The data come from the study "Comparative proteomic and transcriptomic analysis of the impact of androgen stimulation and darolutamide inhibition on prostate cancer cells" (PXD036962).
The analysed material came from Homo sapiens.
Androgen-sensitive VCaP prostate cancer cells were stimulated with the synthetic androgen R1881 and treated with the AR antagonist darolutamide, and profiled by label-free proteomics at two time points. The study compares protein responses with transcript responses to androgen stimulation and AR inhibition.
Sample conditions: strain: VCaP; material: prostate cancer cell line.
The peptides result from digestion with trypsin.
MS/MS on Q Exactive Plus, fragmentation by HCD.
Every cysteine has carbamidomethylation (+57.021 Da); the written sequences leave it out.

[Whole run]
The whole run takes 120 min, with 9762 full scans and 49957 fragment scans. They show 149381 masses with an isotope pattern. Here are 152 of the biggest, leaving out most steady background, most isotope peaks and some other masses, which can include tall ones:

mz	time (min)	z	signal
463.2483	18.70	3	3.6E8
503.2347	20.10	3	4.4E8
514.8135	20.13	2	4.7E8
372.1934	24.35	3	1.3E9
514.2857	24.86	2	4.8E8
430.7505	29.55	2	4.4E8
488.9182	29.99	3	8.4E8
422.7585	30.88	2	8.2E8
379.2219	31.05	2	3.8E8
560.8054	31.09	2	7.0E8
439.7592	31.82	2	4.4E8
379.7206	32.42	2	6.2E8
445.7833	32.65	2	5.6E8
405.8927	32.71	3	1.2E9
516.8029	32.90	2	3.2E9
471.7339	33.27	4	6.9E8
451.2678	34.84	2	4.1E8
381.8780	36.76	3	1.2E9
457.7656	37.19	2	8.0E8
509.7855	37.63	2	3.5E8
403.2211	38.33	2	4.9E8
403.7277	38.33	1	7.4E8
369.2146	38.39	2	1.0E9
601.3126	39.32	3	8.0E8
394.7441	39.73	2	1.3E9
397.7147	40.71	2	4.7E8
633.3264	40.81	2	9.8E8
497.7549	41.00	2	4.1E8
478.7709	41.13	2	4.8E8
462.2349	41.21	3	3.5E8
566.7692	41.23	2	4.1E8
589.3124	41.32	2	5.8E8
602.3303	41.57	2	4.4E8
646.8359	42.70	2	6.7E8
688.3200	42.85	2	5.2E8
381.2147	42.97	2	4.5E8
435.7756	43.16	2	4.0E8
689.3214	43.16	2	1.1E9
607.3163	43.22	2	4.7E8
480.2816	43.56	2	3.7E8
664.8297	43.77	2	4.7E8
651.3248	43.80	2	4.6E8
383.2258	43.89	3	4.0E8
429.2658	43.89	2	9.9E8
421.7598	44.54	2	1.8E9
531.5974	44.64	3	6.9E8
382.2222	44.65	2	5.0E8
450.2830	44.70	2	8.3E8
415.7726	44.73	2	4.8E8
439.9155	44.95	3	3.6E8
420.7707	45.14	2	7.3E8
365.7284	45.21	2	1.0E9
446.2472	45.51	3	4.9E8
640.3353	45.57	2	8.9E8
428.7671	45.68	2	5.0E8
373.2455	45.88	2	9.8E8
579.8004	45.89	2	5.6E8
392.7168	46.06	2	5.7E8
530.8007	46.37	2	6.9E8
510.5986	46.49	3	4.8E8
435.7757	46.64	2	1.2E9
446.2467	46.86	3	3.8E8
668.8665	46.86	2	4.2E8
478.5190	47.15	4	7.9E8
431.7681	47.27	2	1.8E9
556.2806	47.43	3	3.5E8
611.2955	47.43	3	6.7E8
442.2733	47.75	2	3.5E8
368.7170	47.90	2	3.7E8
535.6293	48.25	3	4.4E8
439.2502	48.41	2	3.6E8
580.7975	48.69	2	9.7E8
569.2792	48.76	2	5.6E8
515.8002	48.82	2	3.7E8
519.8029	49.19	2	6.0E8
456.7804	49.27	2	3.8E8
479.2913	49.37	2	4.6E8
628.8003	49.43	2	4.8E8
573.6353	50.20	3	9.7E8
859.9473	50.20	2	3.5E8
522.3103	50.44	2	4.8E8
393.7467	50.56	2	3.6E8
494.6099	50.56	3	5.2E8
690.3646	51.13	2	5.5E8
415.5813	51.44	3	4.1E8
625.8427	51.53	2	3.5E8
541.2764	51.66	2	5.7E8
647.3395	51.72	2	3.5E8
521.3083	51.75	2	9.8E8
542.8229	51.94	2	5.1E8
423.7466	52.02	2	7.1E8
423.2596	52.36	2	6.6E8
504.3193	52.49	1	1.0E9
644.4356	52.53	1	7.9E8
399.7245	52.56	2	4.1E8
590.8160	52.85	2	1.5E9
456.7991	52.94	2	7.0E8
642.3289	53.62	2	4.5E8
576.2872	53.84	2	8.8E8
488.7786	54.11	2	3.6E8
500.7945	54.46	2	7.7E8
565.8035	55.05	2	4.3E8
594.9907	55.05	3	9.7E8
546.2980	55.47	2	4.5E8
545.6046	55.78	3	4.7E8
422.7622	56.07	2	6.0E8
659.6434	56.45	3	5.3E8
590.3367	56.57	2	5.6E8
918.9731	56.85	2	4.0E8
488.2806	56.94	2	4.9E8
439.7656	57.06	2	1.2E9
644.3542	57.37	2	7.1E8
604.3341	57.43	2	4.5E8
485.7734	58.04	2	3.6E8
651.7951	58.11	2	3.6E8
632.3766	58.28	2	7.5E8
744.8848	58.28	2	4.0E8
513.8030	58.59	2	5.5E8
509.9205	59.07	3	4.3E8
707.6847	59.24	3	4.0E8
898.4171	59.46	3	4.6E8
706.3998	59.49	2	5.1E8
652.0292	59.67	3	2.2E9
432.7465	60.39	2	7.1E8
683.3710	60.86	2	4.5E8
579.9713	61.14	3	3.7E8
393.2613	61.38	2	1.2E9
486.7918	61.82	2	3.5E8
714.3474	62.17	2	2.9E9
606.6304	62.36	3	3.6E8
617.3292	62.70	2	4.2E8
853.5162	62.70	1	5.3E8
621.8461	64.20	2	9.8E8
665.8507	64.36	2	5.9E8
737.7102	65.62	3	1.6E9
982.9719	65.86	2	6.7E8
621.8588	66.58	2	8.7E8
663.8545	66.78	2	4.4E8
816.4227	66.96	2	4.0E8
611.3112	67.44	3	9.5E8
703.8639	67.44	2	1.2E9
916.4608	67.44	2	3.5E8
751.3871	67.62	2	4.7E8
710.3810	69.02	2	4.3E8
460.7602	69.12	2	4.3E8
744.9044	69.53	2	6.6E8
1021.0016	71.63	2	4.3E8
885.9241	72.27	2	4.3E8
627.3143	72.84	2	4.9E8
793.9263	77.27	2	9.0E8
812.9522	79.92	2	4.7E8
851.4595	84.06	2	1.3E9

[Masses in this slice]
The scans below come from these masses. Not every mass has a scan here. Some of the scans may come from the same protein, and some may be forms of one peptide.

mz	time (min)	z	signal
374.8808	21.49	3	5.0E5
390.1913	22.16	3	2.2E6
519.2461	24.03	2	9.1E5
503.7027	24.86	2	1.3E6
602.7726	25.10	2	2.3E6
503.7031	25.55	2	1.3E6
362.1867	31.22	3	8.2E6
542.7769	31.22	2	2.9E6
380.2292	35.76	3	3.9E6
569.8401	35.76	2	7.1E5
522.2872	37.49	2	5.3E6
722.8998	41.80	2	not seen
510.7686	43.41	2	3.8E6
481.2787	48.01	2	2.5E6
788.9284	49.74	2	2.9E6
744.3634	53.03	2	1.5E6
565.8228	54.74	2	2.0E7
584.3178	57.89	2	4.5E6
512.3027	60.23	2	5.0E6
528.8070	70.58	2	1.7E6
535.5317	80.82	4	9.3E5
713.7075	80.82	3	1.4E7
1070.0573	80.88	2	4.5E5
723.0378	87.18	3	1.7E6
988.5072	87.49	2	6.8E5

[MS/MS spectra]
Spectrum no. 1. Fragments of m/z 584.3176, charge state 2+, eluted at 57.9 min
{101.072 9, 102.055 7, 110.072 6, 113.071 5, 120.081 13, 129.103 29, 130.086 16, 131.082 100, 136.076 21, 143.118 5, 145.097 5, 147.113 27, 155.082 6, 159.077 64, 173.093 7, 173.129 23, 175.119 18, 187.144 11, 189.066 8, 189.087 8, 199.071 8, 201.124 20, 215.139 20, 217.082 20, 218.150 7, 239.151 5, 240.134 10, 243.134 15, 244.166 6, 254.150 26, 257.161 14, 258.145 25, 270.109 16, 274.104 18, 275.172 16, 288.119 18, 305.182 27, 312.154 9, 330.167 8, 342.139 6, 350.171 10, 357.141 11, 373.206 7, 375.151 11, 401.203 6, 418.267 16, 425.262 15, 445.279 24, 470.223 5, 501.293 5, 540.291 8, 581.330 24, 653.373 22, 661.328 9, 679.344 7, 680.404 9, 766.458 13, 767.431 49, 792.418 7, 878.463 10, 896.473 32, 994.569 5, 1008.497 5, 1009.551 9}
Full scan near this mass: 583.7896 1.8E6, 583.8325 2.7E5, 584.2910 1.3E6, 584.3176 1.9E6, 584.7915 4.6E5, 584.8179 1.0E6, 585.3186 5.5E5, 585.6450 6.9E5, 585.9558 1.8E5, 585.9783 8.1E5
Possible identities: unidentified

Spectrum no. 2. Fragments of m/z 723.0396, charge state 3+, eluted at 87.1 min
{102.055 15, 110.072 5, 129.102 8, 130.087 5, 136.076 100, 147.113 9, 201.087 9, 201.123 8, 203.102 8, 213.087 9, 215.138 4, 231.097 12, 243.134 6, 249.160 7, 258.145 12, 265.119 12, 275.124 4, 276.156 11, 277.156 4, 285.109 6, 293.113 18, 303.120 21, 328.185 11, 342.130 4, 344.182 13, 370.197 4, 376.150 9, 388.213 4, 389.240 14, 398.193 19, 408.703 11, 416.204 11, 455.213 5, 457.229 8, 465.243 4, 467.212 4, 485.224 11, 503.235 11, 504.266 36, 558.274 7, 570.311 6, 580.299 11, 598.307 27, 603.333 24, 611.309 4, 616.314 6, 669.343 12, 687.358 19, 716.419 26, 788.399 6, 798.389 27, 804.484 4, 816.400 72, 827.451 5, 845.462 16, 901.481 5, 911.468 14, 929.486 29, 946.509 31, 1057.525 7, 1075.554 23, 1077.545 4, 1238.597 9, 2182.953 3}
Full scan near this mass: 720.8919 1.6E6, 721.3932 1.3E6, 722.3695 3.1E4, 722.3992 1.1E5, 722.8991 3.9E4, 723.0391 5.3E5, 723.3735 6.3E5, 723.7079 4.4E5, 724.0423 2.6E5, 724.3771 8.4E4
Possible identities:
#1 (fo)-HHISIAEIYETELVDIEK (90%)
Source protein: Alpha-soluble NSF attachment protein (NAPA, P54920)
Assigned peaks: y_1+ (147.11), y_2+ (276.16), y_3+ (389.24), y_4+ (504.27), y_5+ (603.33), y_6+ (716.42), y_7+ (845.46), y_8+ (946.51), y_9+ (1075.55), b_2+ (303.12), b_3+ (416.20), b_4+ (503.24), b_5+ (616.31), b_6+ (687.36), b_6++ (344.18), b_7+ (816.40), b_7++ (408.70), b_8+ (929.49), b_8++ (465.24), y_1-H2O+ (129.10), y_1-NH3+ (130.09), y_2-H2O+ (258.15), y_7-H2O+ (827.45), b_2-H2O+ (285.11), b_3-H2O+ (398.19), b_4-H2O+ (485.22), b_5-H2O+ (598.31), b_6-H2O+ (669.34), b_7-H2O+ (798.39), b_8-H2O+ (911.47), a_2+ (275.12), a_3+ (388.21), int(AE) (201.09), int(IS) (201.12), int(ET-CO) (203.10), int(ET-H2O) (213.09), int(EI-CO) (215.14), int(ET) (231.10), int(EI) (243.13), int(IY-CO) (249.16), int(YE-CO) (265.12), int(IY) (277.16), int(YE) (293.11), int(LVD) (328.19), int(ELVD) (457.23), imm. E (102.06), imm. H (110.07), imm. Y (136.08)

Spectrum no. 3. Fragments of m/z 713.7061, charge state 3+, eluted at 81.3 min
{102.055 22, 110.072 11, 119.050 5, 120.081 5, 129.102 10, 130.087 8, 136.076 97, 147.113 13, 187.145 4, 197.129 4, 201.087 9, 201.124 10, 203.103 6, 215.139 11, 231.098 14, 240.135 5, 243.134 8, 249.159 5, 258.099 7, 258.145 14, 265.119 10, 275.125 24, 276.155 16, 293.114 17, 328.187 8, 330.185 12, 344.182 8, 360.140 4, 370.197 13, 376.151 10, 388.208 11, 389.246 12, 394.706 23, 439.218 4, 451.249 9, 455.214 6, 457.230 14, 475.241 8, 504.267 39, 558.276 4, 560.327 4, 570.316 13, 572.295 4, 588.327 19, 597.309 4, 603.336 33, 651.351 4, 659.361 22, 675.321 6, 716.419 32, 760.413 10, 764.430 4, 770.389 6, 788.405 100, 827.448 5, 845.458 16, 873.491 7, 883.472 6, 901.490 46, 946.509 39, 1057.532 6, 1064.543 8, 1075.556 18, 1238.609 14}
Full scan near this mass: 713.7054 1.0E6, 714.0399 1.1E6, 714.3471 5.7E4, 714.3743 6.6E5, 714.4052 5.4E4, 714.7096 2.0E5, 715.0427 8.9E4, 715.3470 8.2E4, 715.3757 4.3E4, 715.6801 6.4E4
Compared with scan 2, the neutral mass is about 28.00 Da lighter. The peaks in common include that scan's y_1+, y_2+, y_4+, y_5+, y_6+, y_7+, y_8+ and y_9+. Shifted by that mass: that scan's b_2+ to 275.13, b_3+ to 388.21, b_4+ to 475.24, b_5+ to 588.33, b_6+ to 659.36.
Possible identities:
#1 HHISIAEIYETELVDIEK (99%)
Source protein: Alpha-soluble NSF attachment protein (NAPA, P54920)
Assigned peaks: y_1+ (147.11), y_2+ (276.16), y_4+ (504.27), y_5+ (603.34), y_6+ (716.42), y_7+ (845.46), y_8+ (946.51), y_9+ (1075.56), y_10+ (1238.61), b_2+ (275.13), b_3+ (388.21), b_4+ (475.24), b_5+ (588.33), b_6+ (659.36), b_6++ (330.19), b_7+ (788.41), b_7++ (394.71), b_8+ (901.49), b_8++ (451.25), b_9+ (1064.54), y_1-H2O+ (129.10), y_1-NH3+ (130.09), y_2-H2O+ (258.15), y_7-H2O+ (827.45), y_9-H2O+ (1057.53), b_3-H2O+ (370.20), b_4-H2O+ (457.23), b_5-H2O+ (570.32), b_7-H2O+ (770.39), b_8-H2O+ (883.47), a_5+ (560.33), a_7+ (760.41), a_8+ (873.49), int(AE) (201.09), int(IS) (201.12), int(ET-CO) (203.10), int(EI-CO) (215.14), int(ET) (231.10), int(EI) (243.13), int(YE-CO) (265.12), int(YE) (293.11), int(LVD) (328.19), int(TEL) (344.18), int(ETE) (360.14), imm. E (102.06), imm. H (110.07), imm. Y (136.08)

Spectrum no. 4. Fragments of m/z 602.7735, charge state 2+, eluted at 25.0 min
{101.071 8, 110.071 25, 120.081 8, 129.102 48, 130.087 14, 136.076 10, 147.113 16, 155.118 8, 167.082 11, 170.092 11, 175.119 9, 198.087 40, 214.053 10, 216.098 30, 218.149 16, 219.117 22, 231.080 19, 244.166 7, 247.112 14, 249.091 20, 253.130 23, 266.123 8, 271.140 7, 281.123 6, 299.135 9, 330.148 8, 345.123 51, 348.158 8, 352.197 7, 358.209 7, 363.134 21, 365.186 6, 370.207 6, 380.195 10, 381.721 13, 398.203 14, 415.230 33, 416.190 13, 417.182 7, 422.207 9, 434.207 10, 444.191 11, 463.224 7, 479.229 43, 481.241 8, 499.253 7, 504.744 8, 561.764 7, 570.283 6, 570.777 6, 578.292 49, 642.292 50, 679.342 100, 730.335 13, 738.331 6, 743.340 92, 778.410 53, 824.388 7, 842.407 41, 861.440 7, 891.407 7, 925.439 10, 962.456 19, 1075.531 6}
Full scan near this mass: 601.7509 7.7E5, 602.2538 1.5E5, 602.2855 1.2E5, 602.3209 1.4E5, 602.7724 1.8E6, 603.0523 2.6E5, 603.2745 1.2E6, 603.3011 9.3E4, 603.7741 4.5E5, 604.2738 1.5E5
Possible identities:
#1 GGTM(ox)VTYGGM(ox)AK (99%)
Source protein: Enoyl-[acyl-carrier-protein] reductase, mitochondrial (MECR, Q9BV79)
Assigned peaks: y_1+ (147.11), y_2+ (218.15), y_3+ (365.19), y_4+ (422.21), y_5+ (479.23), y_6+ (642.29), y_7+ (743.34), y_8+ (842.41), b_3+ (216.10), b_4+ (363.13), y_1-H2O+ (129.10), y_1-NH3+ (130.09), y_3-NH3+ (348.16), y_4-CH4SO+ (358.21), y_5-CH4SO+ (415.23), y_6-CH4SO+ (578.29), y_7-CH4SO+ (679.34), y_8-CH4SO+ (778.41), y_9-CH4SO+ (925.44), b_3-H2O+ (198.09), b_4-CH4SO+ (299.14), b_4-H2O+ (345.12), b_5-CH4SO+ (398.20), b_5-H2O+ (444.19), b_6-CH4SO+ (499.25), imm. Y (136.08)

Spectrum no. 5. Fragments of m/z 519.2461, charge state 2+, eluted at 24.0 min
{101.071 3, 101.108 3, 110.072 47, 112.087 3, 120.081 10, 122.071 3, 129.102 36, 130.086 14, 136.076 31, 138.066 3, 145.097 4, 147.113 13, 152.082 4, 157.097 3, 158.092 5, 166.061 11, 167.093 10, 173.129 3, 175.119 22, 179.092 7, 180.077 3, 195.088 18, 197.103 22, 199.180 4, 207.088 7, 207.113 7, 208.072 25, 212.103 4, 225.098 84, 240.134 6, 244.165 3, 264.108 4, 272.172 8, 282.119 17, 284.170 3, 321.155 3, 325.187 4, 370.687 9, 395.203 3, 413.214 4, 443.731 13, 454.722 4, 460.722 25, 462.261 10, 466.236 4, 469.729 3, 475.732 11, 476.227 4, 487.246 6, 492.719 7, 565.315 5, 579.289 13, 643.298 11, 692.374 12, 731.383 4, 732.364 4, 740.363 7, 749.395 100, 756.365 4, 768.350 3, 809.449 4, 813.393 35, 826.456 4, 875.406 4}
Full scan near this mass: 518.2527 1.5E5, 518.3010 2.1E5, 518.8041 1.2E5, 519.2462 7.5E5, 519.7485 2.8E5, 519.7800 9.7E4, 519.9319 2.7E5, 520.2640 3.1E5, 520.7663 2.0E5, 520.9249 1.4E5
Possible identities:
#1 SHGLSM(ox)AYR (99%)
Source protein: Integrator complex subunit 6 (INTS6, Q9UL03)
Assigned peaks: y_1+ (175.12), y_5+ (643.30), y_6+ (756.37), y_7+ (813.39), y_8++ (475.73), b_2+ (225.10), b_3+ (282.12), b_4+ (395.20), y_1-NH3+ (158.09), y_2-NH3+ (321.16), y_5-CH4SO+ (579.29), y_6-CH4SO+ (692.37), y_7-CH4SO+ (749.40), y_8-CH4SO++ (443.73), b_2-H2O+ (207.09), b_3-H2O+ (264.11), a_2+ (197.10), precursor-CH4SO++ (487.25), imm. H (110.07), imm. R-NH3 (112.09), imm. Y (136.08)

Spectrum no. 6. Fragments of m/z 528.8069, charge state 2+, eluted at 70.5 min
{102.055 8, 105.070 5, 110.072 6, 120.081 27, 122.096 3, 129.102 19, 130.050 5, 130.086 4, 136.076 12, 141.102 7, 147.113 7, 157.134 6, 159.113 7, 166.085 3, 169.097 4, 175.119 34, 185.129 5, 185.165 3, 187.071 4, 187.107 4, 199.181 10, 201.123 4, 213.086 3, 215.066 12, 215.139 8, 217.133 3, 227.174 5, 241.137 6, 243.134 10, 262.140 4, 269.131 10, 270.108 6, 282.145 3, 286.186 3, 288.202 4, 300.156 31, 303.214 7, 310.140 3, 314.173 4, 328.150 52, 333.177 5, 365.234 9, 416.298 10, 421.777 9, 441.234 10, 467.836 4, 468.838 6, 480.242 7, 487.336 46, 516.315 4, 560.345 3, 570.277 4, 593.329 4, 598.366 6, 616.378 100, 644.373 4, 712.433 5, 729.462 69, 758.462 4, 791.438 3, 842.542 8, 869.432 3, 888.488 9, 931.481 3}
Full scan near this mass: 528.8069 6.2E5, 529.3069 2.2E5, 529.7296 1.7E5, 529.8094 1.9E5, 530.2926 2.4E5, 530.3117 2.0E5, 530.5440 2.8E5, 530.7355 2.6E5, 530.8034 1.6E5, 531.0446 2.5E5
Possible identities:
#1 (fo)-GELLEAIKR (90%)
Source protein: Superoxide dismutase [Mn], mitochondrial (SOD2, P04179)
Assigned peaks: y_1+ (175.12), y_2+ (303.21), y_3+ (416.30), y_4+ (487.34), y_5+ (616.38), y_6+ (729.46), y_6++ (365.23), y_7+ (842.54), y_7++ (421.78), b_2+ (215.07), b_3+ (328.15), b_4+ (441.23), b_5+ (570.28), y_2-NH3+ (286.19), y_5-H2O+ (598.37), y_6-NH3+ (712.43), b_3-H2O+ (310.14), a_2+ (187.07), a_3+ (300.16), int(AI-CO) (157.13), int(AI) (185.13), int(LL-CO) (199.18), int(EL-CO) (215.14), int(LL) (227.17), int(EL) (243.13), int(LEA) (314.17), imm. E (102.06)

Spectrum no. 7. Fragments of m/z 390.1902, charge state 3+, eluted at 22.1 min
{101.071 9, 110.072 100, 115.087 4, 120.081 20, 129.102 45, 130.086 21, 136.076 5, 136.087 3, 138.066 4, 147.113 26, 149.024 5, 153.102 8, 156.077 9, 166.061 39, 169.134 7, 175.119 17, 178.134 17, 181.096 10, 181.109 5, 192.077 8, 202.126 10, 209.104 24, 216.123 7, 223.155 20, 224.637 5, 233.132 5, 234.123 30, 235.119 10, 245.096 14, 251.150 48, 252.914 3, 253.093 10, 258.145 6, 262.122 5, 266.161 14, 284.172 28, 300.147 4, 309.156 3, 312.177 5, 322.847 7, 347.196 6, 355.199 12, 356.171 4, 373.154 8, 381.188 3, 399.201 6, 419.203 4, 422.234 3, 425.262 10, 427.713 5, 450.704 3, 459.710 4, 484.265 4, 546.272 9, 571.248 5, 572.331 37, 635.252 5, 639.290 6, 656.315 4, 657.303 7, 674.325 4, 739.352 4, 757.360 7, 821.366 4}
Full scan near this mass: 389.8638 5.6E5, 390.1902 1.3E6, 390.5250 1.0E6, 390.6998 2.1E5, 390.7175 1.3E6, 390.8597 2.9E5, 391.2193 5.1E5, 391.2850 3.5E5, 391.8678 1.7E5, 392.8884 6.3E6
Possible identities:
#1 LHPM(ox)QFDHK (99%)
Source protein: Mediator of RNA polymerase II transcription subunit 7 (MED7, O43513)
Assigned peaks: y_1+ (147.11), y_2+ (284.17), y_3+ (399.20), y_4+ (546.27), y_5+ (674.33), y_6+ (821.37), y_7++ (459.71), b_2+ (251.15), y_1-H2O+ (129.10), y_1-NH3+ (130.09), y_2-H2O+ (266.16), y_3-H2O+ (381.19), y_5-H2O+ (656.32), y_5-NH3+ (657.30), y_6-CH4SO+ (757.36), y_7-CH4SO++ (427.71), y_7-H2O++ (450.70), a_2+ (223.16), int(PM(ox)Q) (373.15), int(PM(ox)QFD) (635.25), imm. Q (101.07), imm. H (110.07), imm. F (120.08)

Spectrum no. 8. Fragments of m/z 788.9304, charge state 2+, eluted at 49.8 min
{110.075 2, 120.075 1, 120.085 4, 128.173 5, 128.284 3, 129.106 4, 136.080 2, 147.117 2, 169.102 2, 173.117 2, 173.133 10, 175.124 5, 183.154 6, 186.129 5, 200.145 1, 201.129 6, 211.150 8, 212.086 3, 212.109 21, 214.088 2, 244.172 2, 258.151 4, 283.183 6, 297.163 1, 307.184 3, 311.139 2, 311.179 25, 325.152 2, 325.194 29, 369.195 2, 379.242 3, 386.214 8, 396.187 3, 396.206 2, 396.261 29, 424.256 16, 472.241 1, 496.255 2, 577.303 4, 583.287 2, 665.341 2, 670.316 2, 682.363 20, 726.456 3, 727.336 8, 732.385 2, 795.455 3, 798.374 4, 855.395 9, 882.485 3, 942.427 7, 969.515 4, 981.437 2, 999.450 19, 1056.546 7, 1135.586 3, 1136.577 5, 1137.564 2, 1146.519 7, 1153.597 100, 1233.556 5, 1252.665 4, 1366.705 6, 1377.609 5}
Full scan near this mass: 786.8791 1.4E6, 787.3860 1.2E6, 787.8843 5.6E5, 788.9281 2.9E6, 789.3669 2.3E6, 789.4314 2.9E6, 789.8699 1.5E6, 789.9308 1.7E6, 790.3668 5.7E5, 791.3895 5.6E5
Possible identities:
#1 LPNVPSSSLPAQPNR (99%)
Source protein: Charged multivesicular body protein 4c (CHMP4C, Q96CF2)
Assigned peaks: y_3+ (386.21), y_6+ (682.36), y_7+ (795.46), y_8+ (882.49), y_9+ (969.52), y_10+ (1056.55), y_11+ (1153.60), y_11++ (577.30), y_12+ (1252.67), y_13+ (1366.71), y_14++ (732.39), b_4+ (424.26), y_6-NH3+ (665.34), y_11-H2O+ (1135.59), y_11-NH3+ (1136.58), a_4+ (396.26), int(PSSSL) (472.24)

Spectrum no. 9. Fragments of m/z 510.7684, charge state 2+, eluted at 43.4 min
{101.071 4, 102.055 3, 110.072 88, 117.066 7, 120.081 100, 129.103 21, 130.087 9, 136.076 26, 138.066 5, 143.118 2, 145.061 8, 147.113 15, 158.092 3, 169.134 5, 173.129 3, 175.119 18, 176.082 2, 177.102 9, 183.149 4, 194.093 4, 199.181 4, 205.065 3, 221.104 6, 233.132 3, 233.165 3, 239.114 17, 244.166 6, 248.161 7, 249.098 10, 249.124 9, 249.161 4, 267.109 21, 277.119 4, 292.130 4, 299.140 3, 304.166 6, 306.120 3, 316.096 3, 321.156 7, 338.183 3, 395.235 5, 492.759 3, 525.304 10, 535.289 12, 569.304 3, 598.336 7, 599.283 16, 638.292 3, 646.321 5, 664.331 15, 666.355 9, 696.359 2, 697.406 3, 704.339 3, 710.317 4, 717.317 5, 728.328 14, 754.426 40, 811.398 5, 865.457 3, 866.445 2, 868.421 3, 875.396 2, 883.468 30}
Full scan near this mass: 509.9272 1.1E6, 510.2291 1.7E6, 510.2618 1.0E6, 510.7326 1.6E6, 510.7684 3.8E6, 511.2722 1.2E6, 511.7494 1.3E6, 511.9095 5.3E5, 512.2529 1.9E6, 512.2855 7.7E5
Possible identities:
#1 HEGVFIYR (99%)
Source protein: RNA 2'-O-methyltransferase FBLL1 (FBLL1, A6NHQ2)
Assigned peaks: y_1+ (175.12), y_2+ (338.18), y_4+ (598.34), y_5+ (697.41), y_6+ (754.43), y_7+ (883.47), b_2+ (267.11), y_1-NH3+ (158.09), y_2-NH3+ (321.16), y_7-H2O+ (865.46), y_7-NH3+ (866.45), b_2-H2O+ (249.10), b_3-H2O+ (306.12), a_2+ (239.11), int(GVF) (304.17), imm. E (102.06), imm. H (110.07), imm. F (120.08), imm. Y (136.08)
Probably co-isolated: SGFEGM(ox)FTK (2+), giving b_2+ (145.06), y_1+ (147.11), y_2+ (248.16), b_3+ (292.13), y_5+ (599.28), y_6+ (728.33), y_7+ (875.40)

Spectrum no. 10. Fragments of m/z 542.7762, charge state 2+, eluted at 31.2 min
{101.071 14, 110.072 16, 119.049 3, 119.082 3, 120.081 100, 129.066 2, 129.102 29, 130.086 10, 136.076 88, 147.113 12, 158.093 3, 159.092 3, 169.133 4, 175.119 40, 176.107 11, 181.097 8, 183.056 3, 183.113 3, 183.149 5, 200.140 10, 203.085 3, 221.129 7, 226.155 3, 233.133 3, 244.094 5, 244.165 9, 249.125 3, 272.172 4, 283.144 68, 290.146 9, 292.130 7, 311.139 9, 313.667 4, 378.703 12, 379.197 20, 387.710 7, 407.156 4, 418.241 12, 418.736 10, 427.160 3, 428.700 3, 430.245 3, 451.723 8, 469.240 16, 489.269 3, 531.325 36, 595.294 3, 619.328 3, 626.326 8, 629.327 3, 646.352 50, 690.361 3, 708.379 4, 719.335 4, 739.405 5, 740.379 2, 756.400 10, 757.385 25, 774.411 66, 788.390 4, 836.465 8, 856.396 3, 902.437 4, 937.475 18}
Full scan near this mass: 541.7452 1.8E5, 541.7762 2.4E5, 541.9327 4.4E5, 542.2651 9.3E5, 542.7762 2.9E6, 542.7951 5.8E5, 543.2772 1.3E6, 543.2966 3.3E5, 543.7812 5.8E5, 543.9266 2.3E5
Possible identities:
#1 FYQDLKDR (99%)
Source protein: Mesencephalic astrocyte-derived neurotrophic factor (MANF, P55145)
Assigned peaks: y_1+ (175.12), y_2+ (290.15), y_3+ (418.24), y_4+ (531.33), y_5+ (646.35), y_6+ (774.41), y_6++ (387.71), y_7+ (937.48), y_7++ (469.24), b_2+ (311.14), y_1-NH3+ (158.09), y_5-NH3+ (629.33), y_6-H2O+ (756.40), y_6-NH3+ (757.39), y_6-H2O++ (378.70), y_6-NH3++ (379.20), a_2+ (283.14), int(QD) (244.09), int(YQ) (292.13), int(YQD) (407.16), imm. Q (101.07), imm. F (120.08), imm. Y (136.08)

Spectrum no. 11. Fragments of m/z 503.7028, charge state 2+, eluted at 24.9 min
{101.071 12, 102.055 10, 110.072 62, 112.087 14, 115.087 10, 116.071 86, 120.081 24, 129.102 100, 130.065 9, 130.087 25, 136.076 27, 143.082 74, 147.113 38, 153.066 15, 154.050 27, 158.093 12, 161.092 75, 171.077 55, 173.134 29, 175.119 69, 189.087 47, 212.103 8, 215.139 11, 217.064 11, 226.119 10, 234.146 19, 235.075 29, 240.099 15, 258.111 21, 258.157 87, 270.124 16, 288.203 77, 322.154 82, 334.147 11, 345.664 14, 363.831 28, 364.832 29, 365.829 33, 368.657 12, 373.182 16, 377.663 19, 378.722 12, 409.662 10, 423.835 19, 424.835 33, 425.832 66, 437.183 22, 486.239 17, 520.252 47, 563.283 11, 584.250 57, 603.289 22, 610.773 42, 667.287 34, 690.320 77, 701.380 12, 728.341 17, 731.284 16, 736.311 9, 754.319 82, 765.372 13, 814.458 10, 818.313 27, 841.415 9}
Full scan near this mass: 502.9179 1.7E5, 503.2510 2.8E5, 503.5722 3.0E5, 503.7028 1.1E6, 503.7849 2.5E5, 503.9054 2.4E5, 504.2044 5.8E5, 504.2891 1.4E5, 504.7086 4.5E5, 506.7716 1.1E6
Possible identities:
#1 STSM(ox)FDM(ox)R (99%)
Source protein: LIM and calponin homology domains-containing protein 1 (LIMCH1, Q9UPQ0)
Assigned peaks: y_1+ (175.12), y_2+ (322.15), y_3+ (437.18), y_4+ (584.25), y_5+ (731.28), y_6+ (818.31), y_6++ (409.66), b_2+ (189.09), y_1-NH3+ (158.09), y_2-CH4SO+ (258.16), y_3-CH4SO+ (373.18), y_4-CH4SO+ (520.25), y_5-CH4SO+ (667.29), y_6-CH4SO+ (754.32), y_6-CH4SO++ (377.66), b_2-H2O+ (171.08), b_3-H2O+ (258.11), a_2+ (161.09), imm. R-NH3 (112.09), imm. F (120.08)

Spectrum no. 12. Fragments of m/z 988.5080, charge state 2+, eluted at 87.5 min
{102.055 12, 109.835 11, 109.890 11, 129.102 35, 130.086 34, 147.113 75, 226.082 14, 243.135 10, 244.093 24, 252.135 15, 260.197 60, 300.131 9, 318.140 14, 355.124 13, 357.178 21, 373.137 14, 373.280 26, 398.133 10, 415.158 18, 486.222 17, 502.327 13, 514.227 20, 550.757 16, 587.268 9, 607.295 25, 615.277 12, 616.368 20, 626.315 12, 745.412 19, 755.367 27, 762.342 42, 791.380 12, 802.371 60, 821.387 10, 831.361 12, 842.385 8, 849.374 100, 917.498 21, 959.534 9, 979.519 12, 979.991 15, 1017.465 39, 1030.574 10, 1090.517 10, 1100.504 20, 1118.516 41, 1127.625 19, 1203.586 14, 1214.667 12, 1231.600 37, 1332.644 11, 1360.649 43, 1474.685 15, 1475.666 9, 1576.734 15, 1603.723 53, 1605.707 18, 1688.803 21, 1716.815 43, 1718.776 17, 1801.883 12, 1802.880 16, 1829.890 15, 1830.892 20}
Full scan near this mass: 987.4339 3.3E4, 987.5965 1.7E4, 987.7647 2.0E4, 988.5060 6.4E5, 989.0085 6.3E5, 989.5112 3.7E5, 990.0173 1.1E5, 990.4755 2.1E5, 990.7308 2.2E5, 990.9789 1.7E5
Possible identities:
#1 (fo)-DRDVTFSPATIENELIK (55%)
Source protein: Mesencephalic astrocyte-derived neurotrophic factor (MANF, P55145), if the peptide is right
Assigned peaks: y_1+ (147.11), y_2+ (260.20), y_3+ (373.28), y_4+ (502.33), y_5+ (616.37), y_6+ (745.41), y_8+ (959.53), y_9+ (1030.57), y_10+ (1127.63), y_11+ (1214.67), b_2+ (300.13), b_3+ (415.16), b_4+ (514.23), b_5+ (615.28), b_6+ (762.34), b_7+ (849.37), b_9+ (1017.47), b_10+ (1118.52), b_11+ (1231.60), b_12+ (1360.65), b_13+ (1474.69), b_14+ (1603.72), b_14++ (802.37), b_15+ (1716.82), b_16+ (1829.89), y_1-H2O+ (129.10), y_1-NH3+ (130.09), b_3-NH3+ (398.13), b_7-H2O+ (831.36), b_10-H2O+ (1100.50), b_10-H2O++ (550.76), b_11-H2O++ (607.30), a_10+ (1090.52), a_12+ (1332.64), precursor-NH3++ (979.99), int(EN-H2O) (226.08), int(IE) (243.14), int(EN) (244.09), int(ENE-H2O) (355.12), int(IEN) (357.18), int(ENE) (373.14), int(IENE) (486.22), int(PATIEN) (626.32), imm. E (102.06), b_16+ iso1 (1830.89)

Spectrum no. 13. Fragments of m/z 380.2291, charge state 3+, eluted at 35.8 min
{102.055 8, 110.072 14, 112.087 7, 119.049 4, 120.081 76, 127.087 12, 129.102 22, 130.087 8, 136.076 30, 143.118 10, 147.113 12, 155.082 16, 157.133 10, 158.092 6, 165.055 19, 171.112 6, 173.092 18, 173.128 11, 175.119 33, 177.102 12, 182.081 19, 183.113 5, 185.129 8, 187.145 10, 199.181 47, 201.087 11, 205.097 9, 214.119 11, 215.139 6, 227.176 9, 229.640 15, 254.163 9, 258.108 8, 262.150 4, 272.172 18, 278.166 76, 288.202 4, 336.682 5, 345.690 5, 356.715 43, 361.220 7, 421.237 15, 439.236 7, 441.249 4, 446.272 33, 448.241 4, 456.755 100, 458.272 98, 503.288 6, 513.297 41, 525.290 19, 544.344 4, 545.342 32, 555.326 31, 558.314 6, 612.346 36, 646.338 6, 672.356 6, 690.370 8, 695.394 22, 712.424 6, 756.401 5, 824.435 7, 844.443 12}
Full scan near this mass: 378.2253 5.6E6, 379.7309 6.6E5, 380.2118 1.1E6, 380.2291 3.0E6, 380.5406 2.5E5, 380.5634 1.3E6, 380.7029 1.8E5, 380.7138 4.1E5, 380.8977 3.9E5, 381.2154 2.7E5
Possible identities:
#1 LLAEGINRPR (99%)
Source protein: DNA topoisomerase 3-beta-1 (TOP3B, O95985)
Assigned peaks: y_1+ (175.12), y_2+ (272.17), y_6+ (712.42), y_6++ (356.72), y_7++ (421.24), y_8++ (456.76), y_9++ (513.30), b_2+ (227.18), y_1-NH3+ (158.09), y_2-H2O+ (254.16), y_4-NH3+ (525.29), y_6-NH3+ (695.39), y_7-NH3+ (824.44), y_8-NH3++ (448.24), a_2+ (199.18), int(AEG) (258.11), imm. E (102.06), imm. R-NH3 (112.09)

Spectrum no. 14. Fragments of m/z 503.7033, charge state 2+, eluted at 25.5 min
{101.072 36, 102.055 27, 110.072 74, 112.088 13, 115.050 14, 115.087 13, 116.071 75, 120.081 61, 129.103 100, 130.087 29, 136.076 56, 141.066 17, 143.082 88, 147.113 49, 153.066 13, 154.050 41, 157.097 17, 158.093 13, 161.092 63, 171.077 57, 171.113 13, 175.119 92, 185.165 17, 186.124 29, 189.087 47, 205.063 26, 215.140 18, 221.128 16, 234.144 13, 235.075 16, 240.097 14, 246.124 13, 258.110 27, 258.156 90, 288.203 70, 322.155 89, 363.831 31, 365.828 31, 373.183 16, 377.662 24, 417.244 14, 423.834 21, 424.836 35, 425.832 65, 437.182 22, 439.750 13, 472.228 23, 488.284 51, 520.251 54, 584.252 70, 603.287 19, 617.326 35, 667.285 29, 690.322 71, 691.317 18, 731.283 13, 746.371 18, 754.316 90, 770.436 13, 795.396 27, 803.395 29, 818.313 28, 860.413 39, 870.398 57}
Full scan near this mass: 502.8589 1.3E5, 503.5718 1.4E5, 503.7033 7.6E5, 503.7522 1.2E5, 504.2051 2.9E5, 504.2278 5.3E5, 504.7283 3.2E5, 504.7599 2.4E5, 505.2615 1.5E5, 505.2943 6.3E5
The same precursor as scan 11. The peaks in common include scan 11's b_2+, y_1+, y_2+, y_3+, y_4+, y_5+ and y_6+.
Possible identities:
#1 STSM(ox)FDM(ox)R (99%)
Source protein: LIM and calponin homology domains-containing protein 1 (LIMCH1, Q9UPQ0)
Assigned peaks: y_1+ (175.12), y_2+ (322.16), y_3+ (437.18), y_4+ (584.25), y_5+ (731.28), y_6+ (818.31), b_2+ (189.09), y_1-NH3+ (158.09), y_2-CH4SO+ (258.16), y_3-CH4SO+ (373.18), y_4-CH4SO+ (520.25), y_5-CH4SO+ (667.29), y_6-CH4SO+ (754.32), b_2-H2O+ (171.08), b_3-H2O+ (258.11), a_2+ (161.09), imm. R-NH3 (112.09), imm. F (120.08)
Probably co-isolated: M(ox)GGEEAEIR (2+), giving b_2+ (205.06), y_2+ (288.20), y_3+ (417.24), y_4+ (488.28), y_5+ (617.33), y_6+ (746.37), y_7+ (803.40), y_8+ (860.41)

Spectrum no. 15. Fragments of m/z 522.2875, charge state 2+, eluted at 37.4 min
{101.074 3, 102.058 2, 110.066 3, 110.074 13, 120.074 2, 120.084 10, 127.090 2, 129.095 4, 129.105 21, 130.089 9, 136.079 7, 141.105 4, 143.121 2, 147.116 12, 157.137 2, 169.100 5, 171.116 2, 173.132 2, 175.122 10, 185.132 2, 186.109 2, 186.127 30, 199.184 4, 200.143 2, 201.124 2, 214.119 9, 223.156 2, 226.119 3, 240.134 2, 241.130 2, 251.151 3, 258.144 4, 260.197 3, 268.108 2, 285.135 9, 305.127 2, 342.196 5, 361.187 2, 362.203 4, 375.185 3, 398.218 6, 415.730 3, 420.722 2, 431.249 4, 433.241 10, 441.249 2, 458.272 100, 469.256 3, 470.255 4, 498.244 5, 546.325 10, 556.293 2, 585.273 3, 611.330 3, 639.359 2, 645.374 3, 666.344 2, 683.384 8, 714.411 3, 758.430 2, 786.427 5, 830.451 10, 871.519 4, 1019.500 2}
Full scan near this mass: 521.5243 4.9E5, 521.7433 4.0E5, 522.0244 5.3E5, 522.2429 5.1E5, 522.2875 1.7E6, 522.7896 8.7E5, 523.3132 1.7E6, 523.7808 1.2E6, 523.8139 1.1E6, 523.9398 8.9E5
Possible identities:
#1 NVFHIASQK (99%)
Source protein: Ribosomal biogenesis factor (RBIS, Q8N0T1)
Assigned peaks: y_3+ (362.20), y_4+ (433.24), y_5+ (546.33), y_6+ (683.38), y_6++ (342.20), y_7+ (830.45), y_7++ (415.73), b_2+ (214.12), b_3+ (361.19), b_4+ (498.24), b_5+ (611.33), y_2-NH3+ (258.14), int(FHI) (398.22), int(FHIA) (469.26)

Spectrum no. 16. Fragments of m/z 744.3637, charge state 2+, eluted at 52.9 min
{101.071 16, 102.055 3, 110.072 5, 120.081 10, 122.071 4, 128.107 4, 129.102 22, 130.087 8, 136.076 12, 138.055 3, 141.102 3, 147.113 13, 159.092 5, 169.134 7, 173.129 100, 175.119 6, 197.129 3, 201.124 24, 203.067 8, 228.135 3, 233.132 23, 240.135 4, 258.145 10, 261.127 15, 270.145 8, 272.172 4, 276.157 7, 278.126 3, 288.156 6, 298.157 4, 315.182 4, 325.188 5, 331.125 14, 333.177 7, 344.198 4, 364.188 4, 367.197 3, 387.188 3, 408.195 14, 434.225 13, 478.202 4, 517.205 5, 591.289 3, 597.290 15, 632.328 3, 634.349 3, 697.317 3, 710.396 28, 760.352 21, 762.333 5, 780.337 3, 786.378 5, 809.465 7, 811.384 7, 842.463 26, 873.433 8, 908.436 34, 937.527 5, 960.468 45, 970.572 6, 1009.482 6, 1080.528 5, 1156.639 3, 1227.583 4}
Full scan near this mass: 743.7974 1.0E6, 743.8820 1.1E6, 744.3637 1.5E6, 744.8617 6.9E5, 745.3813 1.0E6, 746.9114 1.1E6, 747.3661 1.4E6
Possible identities:
#1 M(ox)LFATPPSSTYEK (99%)
Source protein: Regulator of microtubule dynamics protein 1 (RMDN1, Q96DB5)
Assigned peaks: y_1+ (147.11), y_2+ (276.16), y_7+ (811.38), y_8+ (908.44), y_9+ (1009.48), y_10+ (1080.53), y_11+ (1227.58), b_2+ (261.13), b_3+ (408.20), y_1-H2O+ (129.10), y_1-NH3+ (130.09), y_2-H2O+ (258.15), b_2-CH4SO+ (197.13), b_3-CH4SO+ (344.20), a_2+ (233.13), int(ATP) (270.15), int(ATPP) (367.20), imm. E (102.06), imm. F (120.08), imm. Y (136.08)

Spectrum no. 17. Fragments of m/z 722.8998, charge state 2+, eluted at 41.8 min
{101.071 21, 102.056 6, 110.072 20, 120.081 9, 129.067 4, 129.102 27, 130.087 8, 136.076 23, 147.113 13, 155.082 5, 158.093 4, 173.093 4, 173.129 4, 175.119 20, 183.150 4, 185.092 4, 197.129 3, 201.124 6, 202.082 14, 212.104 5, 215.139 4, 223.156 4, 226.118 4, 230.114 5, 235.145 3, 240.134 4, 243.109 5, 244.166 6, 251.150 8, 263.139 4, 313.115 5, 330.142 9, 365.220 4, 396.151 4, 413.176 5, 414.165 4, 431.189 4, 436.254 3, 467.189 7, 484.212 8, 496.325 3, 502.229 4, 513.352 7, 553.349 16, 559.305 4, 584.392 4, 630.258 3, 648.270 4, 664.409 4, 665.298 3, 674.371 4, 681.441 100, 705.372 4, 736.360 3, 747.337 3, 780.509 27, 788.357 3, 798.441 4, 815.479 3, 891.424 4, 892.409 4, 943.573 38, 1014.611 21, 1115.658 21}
Possible identities:
#1 SNQTAYVPAPLRK (99%)
Source protein: LIM and calponin homology domains-containing protein 1 (LIMCH1, Q9UPQ0)
Assigned peaks: y_1+ (147.11), y_4+ (513.35), y_5+ (584.39), y_6+ (681.44), y_7+ (780.51), y_8+ (943.57), y_9+ (1014.61), y_10+ (1115.66), b_2+ (202.08), b_3+ (330.14), b_4+ (431.19), b_5+ (502.23), y_1-H2O+ (129.10), y_1-NH3+ (130.09), y_4-NH3+ (496.33), y_6-NH3+ (664.41), b_3-NH3+ (313.12), b_4-H2O+ (413.18), b_4-NH3+ (414.17), b_5-H2O+ (484.21), b_7-NH3+ (747.34), int(TA-H2O) (155.08), int(TA) (173.09), int(VP) (197.13), int(QT-H2O) (212.10), int(QT) (230.11), int(YV-CO) (235.15), int(NQ) (243.11), int(YV) (263.14), int(VPAP) (365.22), imm. Q (101.07), imm. Y (136.08)

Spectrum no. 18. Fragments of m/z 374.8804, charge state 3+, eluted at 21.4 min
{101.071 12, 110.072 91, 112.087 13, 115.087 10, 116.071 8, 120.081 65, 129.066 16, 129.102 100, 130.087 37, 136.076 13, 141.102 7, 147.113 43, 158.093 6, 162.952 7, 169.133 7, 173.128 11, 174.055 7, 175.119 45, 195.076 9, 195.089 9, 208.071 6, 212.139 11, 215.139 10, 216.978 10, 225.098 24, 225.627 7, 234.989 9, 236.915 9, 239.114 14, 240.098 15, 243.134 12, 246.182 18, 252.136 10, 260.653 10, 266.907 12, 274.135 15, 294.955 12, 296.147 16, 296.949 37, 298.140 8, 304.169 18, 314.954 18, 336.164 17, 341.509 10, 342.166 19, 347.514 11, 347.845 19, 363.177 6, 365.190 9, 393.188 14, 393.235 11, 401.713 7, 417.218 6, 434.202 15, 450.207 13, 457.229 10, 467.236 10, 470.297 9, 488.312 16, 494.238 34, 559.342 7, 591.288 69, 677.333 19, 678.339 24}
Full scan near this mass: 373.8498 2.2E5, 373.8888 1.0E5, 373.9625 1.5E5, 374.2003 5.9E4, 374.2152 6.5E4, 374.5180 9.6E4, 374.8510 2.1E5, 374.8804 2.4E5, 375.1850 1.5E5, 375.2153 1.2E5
Possible identities:
#1 SHKNPAEIVK (99%)
Source protein: Calcium-binding protein 39-like (CAB39L, Q9H9S4)
Assigned peaks: y_1+ (147.11), y_2+ (246.18), y_4+ (488.31), y_5+ (559.34), b_2+ (225.10), b_4+ (467.24), y_1-H2O+ (129.10), y_1-NH3+ (130.09), y_4-H2O+ (470.30), b_3-NH3+ (336.16), b_4-NH3+ (450.21), b_5-NH3++ (274.14), int(PAE) (298.14), imm. H (110.07)

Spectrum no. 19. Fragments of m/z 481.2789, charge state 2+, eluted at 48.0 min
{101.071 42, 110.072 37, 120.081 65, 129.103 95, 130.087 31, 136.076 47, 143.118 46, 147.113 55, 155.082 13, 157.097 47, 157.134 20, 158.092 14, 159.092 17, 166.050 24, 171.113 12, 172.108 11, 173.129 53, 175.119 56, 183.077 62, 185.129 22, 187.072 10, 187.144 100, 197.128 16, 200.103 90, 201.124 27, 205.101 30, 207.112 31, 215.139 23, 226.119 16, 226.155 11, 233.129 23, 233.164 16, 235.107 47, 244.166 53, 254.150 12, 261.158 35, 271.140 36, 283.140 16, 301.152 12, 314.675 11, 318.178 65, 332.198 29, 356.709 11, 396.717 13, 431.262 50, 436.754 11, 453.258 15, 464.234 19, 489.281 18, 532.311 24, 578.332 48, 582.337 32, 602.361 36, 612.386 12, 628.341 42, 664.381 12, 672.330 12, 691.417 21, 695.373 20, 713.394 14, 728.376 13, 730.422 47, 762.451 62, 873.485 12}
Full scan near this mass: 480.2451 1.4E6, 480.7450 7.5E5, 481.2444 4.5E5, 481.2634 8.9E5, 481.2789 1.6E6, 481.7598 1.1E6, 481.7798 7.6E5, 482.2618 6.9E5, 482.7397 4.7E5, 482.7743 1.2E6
Possible identities:
#1 AQAIFLGNK (99%)
Source protein: Nucleolus and neural progenitor protein (NEPRO, Q6NW34)
Assigned peaks: y_1+ (147.11), y_2+ (261.16), y_3+ (318.18), y_4+ (431.26), y_5+ (578.33), y_6+ (691.42), y_7+ (762.45), b_2+ (200.10), b_3+ (271.14), y_1-H2O+ (129.10), y_1-NH3+ (130.09), y_3-NH3+ (301.15), y_8-NH3+ (873.49), b_2-NH3+ (183.08), a_2+ (172.11), int(AIF) (332.20), imm. Q (101.07), imm. F (120.08)

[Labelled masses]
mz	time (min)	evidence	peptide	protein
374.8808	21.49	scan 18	SHKNPAEIVK	CAB39L
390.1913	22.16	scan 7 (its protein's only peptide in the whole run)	LHPM(ox)QFDHK	MED7 (rests on one peptide)
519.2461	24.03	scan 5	SHGLSM(ox)AYR	INTS6
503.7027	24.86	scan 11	STSM(ox)FDM(ox)R	LIMCH1
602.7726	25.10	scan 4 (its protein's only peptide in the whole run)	GGTM(ox)VTYGGM(ox)AK	MECR (rests on one peptide)
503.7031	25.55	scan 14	STSM(ox)FDM(ox)R	LIMCH1
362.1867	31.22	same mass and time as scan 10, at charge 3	FYQDLKDR	MANF
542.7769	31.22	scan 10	FYQDLKDR	MANF
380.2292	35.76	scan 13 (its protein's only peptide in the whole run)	LLAEGINRPR	TOP3B (rests on one peptide)
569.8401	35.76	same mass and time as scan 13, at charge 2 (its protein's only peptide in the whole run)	LLAEGINRPR	TOP3B (rests on one peptide)
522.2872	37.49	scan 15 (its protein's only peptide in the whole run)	NVFHIASQK	RBIS (rests on one peptide)
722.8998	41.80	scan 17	SNQTAYVPAPLRK	LIMCH1
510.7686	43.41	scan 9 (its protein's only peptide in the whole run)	HEGVFIYR	FBLL1 (rests on one peptide)
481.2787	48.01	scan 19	AQAIFLGNK	NEPRO
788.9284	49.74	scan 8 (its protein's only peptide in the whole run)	LPNVPSSSLPAQPNR	CHMP4C (rests on one peptide)
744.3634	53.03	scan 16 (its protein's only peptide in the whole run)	M(ox)LFATPPSSTYEK	RMDN1 (rests on one peptide)
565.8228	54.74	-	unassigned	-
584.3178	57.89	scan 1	unassigned	-
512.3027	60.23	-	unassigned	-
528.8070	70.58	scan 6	(fo)-GELLEAIKR	SOD2
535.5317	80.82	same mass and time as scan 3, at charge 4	HHISIAEIYETELVDIEK	NAPA
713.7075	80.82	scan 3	HHISIAEIYETELVDIEK	NAPA
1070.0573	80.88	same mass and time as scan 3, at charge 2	HHISIAEIYETELVDIEK	NAPA
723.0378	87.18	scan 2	(fo)-HHISIAEIYETELVDIEK	NAPA
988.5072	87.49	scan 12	(fo)-DRDVTFSPATIENELIK (uncertain)	MANF, if the peptide is right

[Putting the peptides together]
- Scans 11, 14 and 17: 2 peptides of LIM and calponin homology domains-containing protein 1 (LIMCH1, Q9UPQ0). These scans cover residues 274-286 and 325-332 of its 1083 residues.